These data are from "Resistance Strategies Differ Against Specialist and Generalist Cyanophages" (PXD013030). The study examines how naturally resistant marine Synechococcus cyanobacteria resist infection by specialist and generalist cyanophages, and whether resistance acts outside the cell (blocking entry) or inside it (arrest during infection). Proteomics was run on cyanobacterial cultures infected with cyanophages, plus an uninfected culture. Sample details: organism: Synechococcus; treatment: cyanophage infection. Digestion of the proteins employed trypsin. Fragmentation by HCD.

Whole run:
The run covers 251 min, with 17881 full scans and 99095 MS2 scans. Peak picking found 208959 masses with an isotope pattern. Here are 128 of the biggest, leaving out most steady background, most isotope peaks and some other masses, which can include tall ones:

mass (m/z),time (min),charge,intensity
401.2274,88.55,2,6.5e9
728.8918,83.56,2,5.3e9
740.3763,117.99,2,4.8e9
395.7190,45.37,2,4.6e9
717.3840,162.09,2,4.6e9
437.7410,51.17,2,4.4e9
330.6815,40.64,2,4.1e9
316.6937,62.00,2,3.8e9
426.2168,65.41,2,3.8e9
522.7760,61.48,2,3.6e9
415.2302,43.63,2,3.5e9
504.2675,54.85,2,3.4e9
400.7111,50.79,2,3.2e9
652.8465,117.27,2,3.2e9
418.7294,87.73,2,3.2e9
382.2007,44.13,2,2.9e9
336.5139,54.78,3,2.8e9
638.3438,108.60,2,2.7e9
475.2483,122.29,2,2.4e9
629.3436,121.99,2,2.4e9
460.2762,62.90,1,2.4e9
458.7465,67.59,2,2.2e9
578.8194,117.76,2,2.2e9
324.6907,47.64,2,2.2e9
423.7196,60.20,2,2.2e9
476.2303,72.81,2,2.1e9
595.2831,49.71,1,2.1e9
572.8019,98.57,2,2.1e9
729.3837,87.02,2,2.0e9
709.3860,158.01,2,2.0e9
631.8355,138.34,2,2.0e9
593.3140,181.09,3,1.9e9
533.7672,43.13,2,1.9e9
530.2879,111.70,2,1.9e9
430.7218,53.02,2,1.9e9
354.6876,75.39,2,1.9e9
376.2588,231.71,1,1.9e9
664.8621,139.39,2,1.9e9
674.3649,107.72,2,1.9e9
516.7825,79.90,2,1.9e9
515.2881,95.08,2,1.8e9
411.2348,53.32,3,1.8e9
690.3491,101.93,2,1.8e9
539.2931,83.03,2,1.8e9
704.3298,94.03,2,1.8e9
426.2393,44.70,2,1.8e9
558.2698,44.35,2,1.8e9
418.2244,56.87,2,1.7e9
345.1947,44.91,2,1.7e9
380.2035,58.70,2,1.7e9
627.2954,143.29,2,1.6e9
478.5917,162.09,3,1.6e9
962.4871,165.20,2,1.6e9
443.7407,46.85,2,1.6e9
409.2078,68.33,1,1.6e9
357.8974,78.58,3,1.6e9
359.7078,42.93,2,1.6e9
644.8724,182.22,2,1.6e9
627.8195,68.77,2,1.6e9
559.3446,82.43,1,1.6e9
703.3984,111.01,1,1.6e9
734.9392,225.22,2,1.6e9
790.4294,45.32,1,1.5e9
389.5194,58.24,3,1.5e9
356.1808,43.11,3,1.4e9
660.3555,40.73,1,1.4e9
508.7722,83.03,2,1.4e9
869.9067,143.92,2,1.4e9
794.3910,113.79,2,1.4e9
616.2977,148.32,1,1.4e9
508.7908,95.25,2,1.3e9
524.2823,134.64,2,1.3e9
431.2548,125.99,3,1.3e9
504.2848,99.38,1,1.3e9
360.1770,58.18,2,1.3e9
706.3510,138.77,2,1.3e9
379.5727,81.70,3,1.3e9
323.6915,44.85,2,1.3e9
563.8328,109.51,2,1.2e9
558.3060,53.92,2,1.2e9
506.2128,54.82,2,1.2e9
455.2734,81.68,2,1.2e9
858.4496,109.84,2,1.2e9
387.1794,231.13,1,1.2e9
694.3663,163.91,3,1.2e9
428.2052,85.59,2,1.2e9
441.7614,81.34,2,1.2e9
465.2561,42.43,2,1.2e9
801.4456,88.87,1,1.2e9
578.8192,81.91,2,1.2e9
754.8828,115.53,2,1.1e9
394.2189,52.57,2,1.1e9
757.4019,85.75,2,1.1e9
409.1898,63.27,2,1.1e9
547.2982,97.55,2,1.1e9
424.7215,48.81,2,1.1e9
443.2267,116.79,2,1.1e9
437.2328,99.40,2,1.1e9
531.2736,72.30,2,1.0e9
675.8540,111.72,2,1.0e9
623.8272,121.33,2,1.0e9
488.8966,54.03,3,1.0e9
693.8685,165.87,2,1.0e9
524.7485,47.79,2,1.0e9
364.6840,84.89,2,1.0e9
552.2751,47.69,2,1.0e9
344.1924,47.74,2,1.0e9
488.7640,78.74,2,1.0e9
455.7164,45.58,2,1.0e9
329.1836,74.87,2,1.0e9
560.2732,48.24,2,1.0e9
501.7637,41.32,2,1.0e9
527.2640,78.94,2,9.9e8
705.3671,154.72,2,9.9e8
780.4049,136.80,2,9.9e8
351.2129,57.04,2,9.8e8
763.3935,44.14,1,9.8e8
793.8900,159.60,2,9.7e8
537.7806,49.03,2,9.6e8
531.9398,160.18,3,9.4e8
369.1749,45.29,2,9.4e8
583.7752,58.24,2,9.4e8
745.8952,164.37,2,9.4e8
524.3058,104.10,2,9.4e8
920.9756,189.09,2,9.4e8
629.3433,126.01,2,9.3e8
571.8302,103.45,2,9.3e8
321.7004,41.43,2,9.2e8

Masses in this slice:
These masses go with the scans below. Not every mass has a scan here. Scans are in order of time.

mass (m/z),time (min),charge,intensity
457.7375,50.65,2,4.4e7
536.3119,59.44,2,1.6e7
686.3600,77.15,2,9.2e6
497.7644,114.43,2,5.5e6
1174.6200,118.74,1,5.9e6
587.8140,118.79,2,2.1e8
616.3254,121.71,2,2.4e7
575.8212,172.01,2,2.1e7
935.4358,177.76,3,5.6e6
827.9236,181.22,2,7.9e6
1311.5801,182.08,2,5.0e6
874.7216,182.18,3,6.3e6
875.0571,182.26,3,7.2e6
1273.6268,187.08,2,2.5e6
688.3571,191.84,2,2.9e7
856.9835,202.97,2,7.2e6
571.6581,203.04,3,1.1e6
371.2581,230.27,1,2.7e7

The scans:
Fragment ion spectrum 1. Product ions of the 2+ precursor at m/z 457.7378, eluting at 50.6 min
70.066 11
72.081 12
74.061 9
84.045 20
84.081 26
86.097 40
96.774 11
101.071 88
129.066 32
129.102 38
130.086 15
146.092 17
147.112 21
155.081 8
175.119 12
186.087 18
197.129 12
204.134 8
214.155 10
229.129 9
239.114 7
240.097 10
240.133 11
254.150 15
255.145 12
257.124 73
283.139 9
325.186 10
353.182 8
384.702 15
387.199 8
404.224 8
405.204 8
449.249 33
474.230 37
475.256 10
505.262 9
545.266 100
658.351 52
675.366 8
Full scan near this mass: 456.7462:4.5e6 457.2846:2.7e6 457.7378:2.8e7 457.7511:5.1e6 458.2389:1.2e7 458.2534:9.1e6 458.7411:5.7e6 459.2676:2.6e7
ID: AGQIASS[Formyl]PR, probability 80% / AGQIAS[Formyl]SPR, probability 5%
Same sequence; the site is what is uncertain.
Identified fragments for the first candidate:
- 70.066: P immonium
- 84.045: Q-NH3 immonium
- 86.097: L/I immonium
- 101.071: a2
- 129.066: b2
- 175.119: y1
- 186.087: internal GQ
- 229.129: a3
- 239.114: b3-H2O
- 240.097: b3-NH3
- 255.145: y2-NH3
- 257.124: b3
- 353.182: b4-NH3
- 384.702: y7-H2O++
- 387.199: y3
- 474.230: y4
- 545.266: y5
- 658.351: y6

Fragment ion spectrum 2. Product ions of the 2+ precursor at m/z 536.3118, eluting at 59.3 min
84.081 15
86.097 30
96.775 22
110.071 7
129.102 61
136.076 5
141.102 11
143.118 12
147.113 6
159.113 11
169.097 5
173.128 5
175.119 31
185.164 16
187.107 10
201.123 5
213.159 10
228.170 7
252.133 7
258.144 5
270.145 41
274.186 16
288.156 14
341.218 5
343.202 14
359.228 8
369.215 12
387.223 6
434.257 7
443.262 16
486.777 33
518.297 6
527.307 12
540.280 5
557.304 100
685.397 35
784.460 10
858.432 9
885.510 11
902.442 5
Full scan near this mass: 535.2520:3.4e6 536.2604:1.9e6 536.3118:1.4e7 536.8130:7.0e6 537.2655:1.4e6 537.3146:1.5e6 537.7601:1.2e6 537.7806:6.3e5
ID: VSTVKPLGDR, probability 99%
Identified fragments:
- 84.081: K-NH3 immonium
- 86.097: L/I immonium
- 159.113: a2
- 169.097: b2-H2O
- 173.128: internal TV-CO
- 175.119: y1
- 187.107: b2
- 201.123: internal TV
- 228.170: internal VK
- 270.145: b3-H2O
- 288.156: b3
- 343.202: y6++
- 359.228: a4
- 369.215: b4-H2O
- 387.223: b4
- 434.257: y8-H2O++
- 443.262: y8++
- 486.777: y9++
- 527.307: p-H2O++
- 540.280: y5-NH3
- 557.304: y5
- 685.397: y6
- 784.460: y7
- 885.510: y8

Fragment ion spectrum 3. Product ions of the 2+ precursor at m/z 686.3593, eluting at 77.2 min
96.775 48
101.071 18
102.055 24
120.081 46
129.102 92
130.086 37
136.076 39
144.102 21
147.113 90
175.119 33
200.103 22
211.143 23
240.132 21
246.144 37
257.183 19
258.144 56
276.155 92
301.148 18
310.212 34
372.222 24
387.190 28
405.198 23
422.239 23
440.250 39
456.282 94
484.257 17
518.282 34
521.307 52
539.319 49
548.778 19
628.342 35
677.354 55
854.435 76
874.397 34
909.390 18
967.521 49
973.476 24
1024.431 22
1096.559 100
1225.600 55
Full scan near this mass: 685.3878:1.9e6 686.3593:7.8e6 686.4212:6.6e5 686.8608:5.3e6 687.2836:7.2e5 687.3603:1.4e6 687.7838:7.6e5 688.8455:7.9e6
ID: ALRGETPELEEK, probability 90%
Identified fragments:
- 102.055: E immonium
- 129.102: y1-H2O
- 130.086: y1-NH3
- 147.113: y1
- 258.144: y2-H2O
- 276.155: y2
- 387.190: y3-H2O
- 405.198: y3
- 518.282: y4
- 628.342: b6
- 677.354: p-H2O++
- 854.435: b8
- 967.521: b9
- 1096.559: b10
- 1225.600: b11

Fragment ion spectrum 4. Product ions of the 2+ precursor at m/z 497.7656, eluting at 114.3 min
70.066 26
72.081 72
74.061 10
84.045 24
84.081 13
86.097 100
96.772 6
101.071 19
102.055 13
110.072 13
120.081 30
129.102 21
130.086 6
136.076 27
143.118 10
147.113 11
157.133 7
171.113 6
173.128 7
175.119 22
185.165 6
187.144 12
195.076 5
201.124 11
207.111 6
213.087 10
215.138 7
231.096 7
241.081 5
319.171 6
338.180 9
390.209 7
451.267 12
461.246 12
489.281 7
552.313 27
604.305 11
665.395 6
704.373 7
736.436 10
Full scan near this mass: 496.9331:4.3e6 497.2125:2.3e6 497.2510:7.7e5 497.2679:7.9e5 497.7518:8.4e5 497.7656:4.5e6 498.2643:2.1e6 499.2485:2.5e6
ID: EEALTLYR, probability 99%
Identified fragments:
- 74.061: T immonium
- 84.045: E-H2O immonium
- 86.097: L/I immonium
- 102.055: a1
- 136.076: Y immonium
- 175.119: y1
- 231.096: a2
- 241.081: b2-H2O
- 338.180: y2
- 451.267: y3
- 552.313: y4
- 665.395: y5
- 736.436: y6

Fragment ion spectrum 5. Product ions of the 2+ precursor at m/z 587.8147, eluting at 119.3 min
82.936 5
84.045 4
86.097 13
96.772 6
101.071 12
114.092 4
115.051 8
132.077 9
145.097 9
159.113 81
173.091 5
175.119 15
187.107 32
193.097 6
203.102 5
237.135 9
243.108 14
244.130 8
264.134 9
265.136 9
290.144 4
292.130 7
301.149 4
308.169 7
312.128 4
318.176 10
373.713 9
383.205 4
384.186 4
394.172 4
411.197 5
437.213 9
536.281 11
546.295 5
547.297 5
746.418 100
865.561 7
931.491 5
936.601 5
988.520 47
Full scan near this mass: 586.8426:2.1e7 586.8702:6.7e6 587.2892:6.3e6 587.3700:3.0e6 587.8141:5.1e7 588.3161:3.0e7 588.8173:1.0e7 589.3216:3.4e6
ID: SVGGQPIVFDR, probability 99%
Identified fragments:
- 84.045: Q-NH3 immonium
- 86.097: L/I immonium
- 101.071: Q immonium
- 115.051: internal GG
- 159.113: a2
- 175.119: y1
- 187.107: b2
- 243.108: internal GGQ
- 244.130: b3
- 290.144: y2
- 301.149: b4
- 373.713: y6++
- 411.197: b5-H2O
- 437.213: y3
- 536.281: y4
- 746.418: y6
- 931.491: y8
- 988.520: y9

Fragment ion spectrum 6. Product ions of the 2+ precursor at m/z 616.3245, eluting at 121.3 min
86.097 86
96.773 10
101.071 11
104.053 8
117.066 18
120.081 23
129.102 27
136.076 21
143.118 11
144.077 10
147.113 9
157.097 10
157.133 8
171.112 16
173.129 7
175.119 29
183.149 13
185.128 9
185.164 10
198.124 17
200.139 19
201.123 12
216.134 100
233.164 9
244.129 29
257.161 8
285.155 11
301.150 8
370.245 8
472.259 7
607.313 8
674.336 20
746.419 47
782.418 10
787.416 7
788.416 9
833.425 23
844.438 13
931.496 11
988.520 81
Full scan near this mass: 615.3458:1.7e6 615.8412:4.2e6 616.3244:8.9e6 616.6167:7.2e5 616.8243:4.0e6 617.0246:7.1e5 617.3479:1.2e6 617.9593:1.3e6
ID: [Carbamidomethyl]-SVGGQPIVFDR, probability 30%
Identified fragments:
- 86.097: L/I immonium
- 101.071: Q immonium
- 117.066: a1
- 120.081: F immonium
- 129.102: internal VG-CO
- 157.097: internal VG
- 175.119: y1
- 216.134: a2
- 244.129: b2
- 301.150: b3
- 607.313: p-H2O++
- 746.419: y6
- 931.496: y8
- 988.520: y9

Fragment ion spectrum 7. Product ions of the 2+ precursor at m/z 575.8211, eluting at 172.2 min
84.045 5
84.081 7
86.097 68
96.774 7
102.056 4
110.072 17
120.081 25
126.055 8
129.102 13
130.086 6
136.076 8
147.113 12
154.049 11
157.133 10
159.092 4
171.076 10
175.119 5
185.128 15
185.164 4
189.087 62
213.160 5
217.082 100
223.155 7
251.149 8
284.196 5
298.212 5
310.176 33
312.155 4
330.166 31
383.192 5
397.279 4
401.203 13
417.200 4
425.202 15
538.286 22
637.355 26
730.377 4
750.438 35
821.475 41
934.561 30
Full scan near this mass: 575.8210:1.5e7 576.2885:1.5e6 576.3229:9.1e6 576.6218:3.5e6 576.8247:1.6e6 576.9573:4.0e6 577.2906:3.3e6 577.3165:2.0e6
ID: SELALVLDYK, probability 99%
Identified fragments:
- 84.045: E-H2O immonium
- 84.081: K-NH3 immonium
- 86.097: L/I immonium
- 102.056: E immonium
- 129.102: y1-H2O
- 130.086: y1-NH3
- 136.076: Y immonium
- 147.113: y1
- 157.133: internal LA-CO
- 185.128: internal LA
- 185.164: internal LV-CO
- 189.087: a2
- 213.160: internal LV
- 217.082: b2
- 284.196: internal ALV
- 298.212: internal LAL
- 310.176: y2
- 312.155: b3-H2O
- 330.166: b3
- 383.192: b4-H2O
- 397.279: internal LALV
- 401.203: b4
- 425.202: y3
- 538.286: y4
- 637.355: y5
- 750.438: y6
- 821.475: y7
- 934.561: y8

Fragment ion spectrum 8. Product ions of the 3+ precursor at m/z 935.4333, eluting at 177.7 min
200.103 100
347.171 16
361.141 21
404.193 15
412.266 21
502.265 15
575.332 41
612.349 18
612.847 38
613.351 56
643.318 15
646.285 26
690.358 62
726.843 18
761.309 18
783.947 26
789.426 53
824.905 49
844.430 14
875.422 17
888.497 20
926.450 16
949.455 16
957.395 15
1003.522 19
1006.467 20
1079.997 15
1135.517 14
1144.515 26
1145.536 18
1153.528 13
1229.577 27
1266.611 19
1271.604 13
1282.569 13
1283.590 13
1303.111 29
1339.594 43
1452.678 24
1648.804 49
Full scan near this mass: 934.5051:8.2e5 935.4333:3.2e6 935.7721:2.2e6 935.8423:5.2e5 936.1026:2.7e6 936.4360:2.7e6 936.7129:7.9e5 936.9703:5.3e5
ID: AQFGIEM[Oxidation]DFTPVIGC[Trioxidation]QDVVDYHKK, probability 85%
Identified fragments:
- 200.103: b2
- 347.171: b3
- 404.193: b4
- 412.266: y3
- 502.265: y8++
- 575.332: y4
- 646.285: internal PVIGC[Trioxidation]Q
- 690.358: y5
- 726.843: y12++
- 789.426: y6
- 824.905: y14++
- 875.422: y15++
- 888.497: y7
- 1003.522: y8
- 1006.467: y17++
- 1079.997: y18++
- 1135.517: y19-H2O++
- 1144.515: y19++
- 1229.577: y21++
- 1282.569: y10
- 1303.111: y22++
- 1339.594: y11
- 1452.678: y12
- 1648.804: y14

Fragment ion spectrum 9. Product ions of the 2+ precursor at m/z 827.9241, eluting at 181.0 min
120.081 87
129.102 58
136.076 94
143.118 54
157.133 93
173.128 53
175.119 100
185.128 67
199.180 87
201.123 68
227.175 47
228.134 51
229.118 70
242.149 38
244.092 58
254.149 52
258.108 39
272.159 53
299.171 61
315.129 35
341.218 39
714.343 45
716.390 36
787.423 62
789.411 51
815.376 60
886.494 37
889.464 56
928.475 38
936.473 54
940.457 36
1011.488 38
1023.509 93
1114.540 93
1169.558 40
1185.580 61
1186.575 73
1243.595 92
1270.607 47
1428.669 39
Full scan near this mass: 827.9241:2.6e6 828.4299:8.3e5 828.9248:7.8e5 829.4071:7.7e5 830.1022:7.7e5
ID: IAGGLGYSFSGDELLR, probability 99%
Identified fragments:
- 120.081: F immonium
- 136.076: Y immonium
- 157.133: a2
- 175.119: y1
- 185.128: b2
- 199.180: internal LL-CO
- 227.175: internal LL
- 228.134: internal GGL
- 242.149: b3
- 299.171: b4
- 789.411: y7
- 936.473: y8
- 1023.509: y9
- 1186.575: y10
- 1243.595: y11

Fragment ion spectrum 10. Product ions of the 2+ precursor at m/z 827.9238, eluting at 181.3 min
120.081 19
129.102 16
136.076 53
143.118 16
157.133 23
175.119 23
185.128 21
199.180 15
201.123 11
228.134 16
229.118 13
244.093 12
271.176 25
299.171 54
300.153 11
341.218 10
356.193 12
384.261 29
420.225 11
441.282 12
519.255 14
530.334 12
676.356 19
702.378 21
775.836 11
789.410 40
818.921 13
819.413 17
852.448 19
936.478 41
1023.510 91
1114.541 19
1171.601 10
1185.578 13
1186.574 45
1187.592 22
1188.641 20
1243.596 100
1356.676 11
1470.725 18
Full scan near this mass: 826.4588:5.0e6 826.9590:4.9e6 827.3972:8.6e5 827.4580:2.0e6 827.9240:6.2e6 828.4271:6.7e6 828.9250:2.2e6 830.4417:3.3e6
The same precursor as scan 9 and at about the same time. The peaks in common include scan 9's b2, b4, y1, y7, y8, y9, y10 and y11.
ID: IAGGLGYSFSGDELLR, probability 99%
Identified fragments:
- 120.081: F immonium
- 136.076: Y immonium
- 157.133: a2
- 175.119: y1
- 185.128: b2
- 228.134: internal GGL
- 271.176: y2-NH3
- 299.171: b4
- 384.261: y3-NH3
- 530.334: y4
- 702.378: y6
- 789.410: y7
- 818.921: p-H2O++
- 819.413: p-NH3++
- 936.478: y8
- 1023.510: y9
- 1186.574: y10
- 1243.596: y11
- 1356.676: y12
- 1470.725: y14

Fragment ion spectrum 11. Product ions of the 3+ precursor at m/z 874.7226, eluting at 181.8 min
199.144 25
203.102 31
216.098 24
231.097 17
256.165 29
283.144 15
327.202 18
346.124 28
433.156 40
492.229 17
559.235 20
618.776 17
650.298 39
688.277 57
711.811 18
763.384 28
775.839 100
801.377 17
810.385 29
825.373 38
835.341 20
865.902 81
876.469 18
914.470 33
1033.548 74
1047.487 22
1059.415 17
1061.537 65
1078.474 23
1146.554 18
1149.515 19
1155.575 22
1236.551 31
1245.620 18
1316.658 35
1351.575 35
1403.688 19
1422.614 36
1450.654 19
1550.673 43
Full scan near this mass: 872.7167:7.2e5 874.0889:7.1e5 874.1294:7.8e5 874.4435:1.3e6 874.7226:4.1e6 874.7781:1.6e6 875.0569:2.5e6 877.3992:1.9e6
ID: SQIADDDQDAISDDAGELLSASEEK, probability 90%
Identified fragments:
- 203.102: y3++
- 216.098: b2
- 492.229: y4
- 650.298: y6
- 763.384: y7
- 876.469: y8
- 1059.415: b10
- 1450.654: y14

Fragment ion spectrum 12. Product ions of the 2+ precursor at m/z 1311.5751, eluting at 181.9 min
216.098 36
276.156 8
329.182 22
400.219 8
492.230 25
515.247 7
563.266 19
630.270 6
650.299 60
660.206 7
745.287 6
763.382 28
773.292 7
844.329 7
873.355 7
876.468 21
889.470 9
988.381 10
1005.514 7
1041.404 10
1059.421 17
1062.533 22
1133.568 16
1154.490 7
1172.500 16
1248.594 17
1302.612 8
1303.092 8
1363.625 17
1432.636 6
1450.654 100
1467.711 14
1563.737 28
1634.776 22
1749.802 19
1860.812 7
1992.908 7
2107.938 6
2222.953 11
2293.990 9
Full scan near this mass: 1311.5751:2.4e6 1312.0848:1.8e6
The same neutral mass as scan 11, at another charge and at about the same time. The peaks in common include that scan's b2, b10, y4, y6, y7, y8 and y14.
ID: SQIADDDQDAISDDAGELLSASEEK, probability 99%
Identified fragments:
- 216.098: b2
- 276.156: y2
- 329.182: b3
- 400.219: b4
- 492.230: y4
- 515.247: b5
- 563.266: y5
- 630.270: b6
- 650.299: y6
- 763.382: y7
- 873.355: b8
- 876.468: y8
- 988.381: b9
- 1005.514: y9
- 1041.404: b10-H2O
- 1059.421: b10
- 1062.533: y10
- 1133.568: y11
- 1154.490: b11-H2O
- 1172.500: b11
- 1248.594: y12
- 1363.625: y13
- 1432.636: y14-H2O
- 1450.654: y14
- 1563.737: y15
- 1634.776: y16
- 1749.802: y17
- 2222.953: y21
- 2293.990: y22

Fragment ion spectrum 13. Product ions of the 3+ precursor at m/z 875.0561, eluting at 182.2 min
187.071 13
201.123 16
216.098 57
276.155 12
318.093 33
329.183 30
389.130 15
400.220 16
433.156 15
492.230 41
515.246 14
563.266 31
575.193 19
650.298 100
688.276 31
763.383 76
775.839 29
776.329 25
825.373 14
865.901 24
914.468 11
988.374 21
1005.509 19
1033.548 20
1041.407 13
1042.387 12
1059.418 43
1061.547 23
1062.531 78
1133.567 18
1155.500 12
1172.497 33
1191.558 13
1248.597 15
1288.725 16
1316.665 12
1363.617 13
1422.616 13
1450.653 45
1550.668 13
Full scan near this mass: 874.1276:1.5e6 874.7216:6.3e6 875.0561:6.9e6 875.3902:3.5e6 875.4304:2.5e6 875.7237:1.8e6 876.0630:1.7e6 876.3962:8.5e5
ID: SQIADDDQDAISDDAGELLSASEEK isolated at M+1, probability 99%
Identified fragments:
- 187.071: internal AD
- 201.123: internal IS
- 216.098: b2
- 276.155: y2
- 318.093: internal SDD
- 329.183: b3
- 389.130: internal SDDA
- 400.220: b4
- 492.230: y4
- 515.246: b5
- 563.266: y5
- 650.298: y6
- 763.383: y7
- 1005.509: y9
- 1041.407: b10-H2O
- 1042.387: b10-NH3
- 1059.418: b10
- 1062.531: y10
- 1133.567: y11
- 1172.497: b11
- 1248.597: y12
- 1363.617: y13
- 1450.653: y14

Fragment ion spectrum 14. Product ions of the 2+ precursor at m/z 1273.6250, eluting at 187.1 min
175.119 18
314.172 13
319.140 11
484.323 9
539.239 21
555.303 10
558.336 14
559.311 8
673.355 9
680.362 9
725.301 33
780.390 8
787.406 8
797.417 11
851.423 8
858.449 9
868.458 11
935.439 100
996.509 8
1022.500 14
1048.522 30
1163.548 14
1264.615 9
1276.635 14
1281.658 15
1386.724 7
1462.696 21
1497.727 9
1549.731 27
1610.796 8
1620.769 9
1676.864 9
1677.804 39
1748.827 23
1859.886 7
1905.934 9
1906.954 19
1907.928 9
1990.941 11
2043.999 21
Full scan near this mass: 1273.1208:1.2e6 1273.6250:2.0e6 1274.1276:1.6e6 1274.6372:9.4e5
ID: IEALQNQAGASGELDLPIGEGC[Carbamidomethyl]FR isolated at M+1, probability 99%
Identified fragments:
- 175.119: y1
- 314.172: b3
- 539.239: y4
- 725.301: y6
- 780.390: b7-NH3
- 797.417: b7
- 851.423: b8-NH3
- 868.458: b8
- 935.439: y8
- 996.509: b10
- 1048.522: y9
- 1163.548: y10
- 1264.615: p-NH3++
- 1276.635: y11
- 1462.696: y13
- 1497.727: b15
- 1549.731: y14
- 1610.796: b16
- 1620.769: y15
- 1677.804: y16
- 1748.827: y17
- 1990.941: y19

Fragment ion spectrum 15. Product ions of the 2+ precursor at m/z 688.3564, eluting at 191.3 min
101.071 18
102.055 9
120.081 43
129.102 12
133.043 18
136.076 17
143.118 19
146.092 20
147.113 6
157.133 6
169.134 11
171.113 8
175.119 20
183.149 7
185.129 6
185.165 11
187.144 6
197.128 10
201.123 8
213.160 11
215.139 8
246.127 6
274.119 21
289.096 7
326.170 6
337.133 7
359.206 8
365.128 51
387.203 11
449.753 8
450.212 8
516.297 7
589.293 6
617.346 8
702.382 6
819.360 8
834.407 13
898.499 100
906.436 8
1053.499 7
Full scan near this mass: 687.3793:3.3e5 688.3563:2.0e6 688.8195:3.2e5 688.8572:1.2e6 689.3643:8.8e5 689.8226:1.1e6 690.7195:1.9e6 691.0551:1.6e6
ID: FGC[Carbamidomethyl]IPVIADLDR, probability 85%
Identified fragments:
- 120.081: F immonium
- 133.043: C(cam) immonium
- 157.133: internal IA-CO
- 169.134: internal PV-CO
- 175.119: y1
- 185.129: internal IA
- 185.165: internal VI-CO
- 197.128: internal PV
- 213.160: internal VI
- 337.133: a3
- 365.128: b3
- 449.753: y8++
- 589.293: y5
- 702.382: y6
- 898.499: y8

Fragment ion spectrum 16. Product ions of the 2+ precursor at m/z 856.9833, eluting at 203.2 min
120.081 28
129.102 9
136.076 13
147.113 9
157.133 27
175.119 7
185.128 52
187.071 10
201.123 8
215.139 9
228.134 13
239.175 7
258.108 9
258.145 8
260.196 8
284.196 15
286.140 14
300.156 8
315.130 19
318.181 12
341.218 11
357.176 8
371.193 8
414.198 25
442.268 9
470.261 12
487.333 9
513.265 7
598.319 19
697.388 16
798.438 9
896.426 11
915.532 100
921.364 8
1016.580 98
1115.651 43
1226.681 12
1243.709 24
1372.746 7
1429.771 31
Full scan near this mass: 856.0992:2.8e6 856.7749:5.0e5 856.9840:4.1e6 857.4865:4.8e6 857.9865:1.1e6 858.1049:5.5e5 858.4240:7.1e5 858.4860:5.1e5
ID: ALVGEQVTPSMLNLLK, probability 99%
Identified fragments:
- 129.102: y1-H2O
- 147.113: y1
- 157.133: a2
- 185.128: b2
- 187.071: internal GE
- 201.123: internal VT
- 228.134: internal QV
- 258.108: internal EQ
- 260.196: y2
- 284.196: b3
- 286.140: internal VGE
- 315.130: internal GEQ
- 341.218: b4
- 357.176: internal EQV
- 414.198: internal VGEQ
- 442.268: a5
- 470.261: b5
- 598.319: b6
- 697.388: b7
- 798.438: b8
- 915.532: y8
- 1016.580: y9
- 1115.651: y10
- 1226.681: y11-NH3
- 1243.709: y11
- 1372.746: y12
- 1429.771: y13

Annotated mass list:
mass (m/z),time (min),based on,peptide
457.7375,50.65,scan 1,AGQIASS[Formyl]PR (site uncertain)
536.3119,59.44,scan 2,VSTVKPLGDR
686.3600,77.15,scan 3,ALRGETPELEEK
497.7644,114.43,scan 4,EEALTLYR
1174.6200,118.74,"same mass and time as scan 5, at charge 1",SVGGQPIVFDR
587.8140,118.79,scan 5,SVGGQPIVFDR
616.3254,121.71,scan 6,[Carbamidomethyl]-SVGGQPIVFDR (only a guess)
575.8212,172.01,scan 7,SELALVLDYK
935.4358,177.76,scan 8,AQFGIEM[Oxidation]DFTPVIGC[Trioxidation]QDVVDYHKK
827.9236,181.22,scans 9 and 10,IAGGLGYSFSGDELLR
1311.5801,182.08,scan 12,SQIADDDQDAISDDAGELLSASEEK
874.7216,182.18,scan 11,SQIADDDQDAISDDAGELLSASEEK
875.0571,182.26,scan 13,SQIADDDQDAISDDAGELLSASEEK isolated at M+1
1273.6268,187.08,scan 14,IEALQNQAGASGELDLPIGEGC[Carbamidomethyl]FR isolated at M+1
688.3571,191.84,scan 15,FGC[Carbamidomethyl]IPVIADLDR
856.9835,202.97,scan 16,ALVGEQVTPSMLNLLK
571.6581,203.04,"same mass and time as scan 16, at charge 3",ALVGEQVTPSMLNLLK
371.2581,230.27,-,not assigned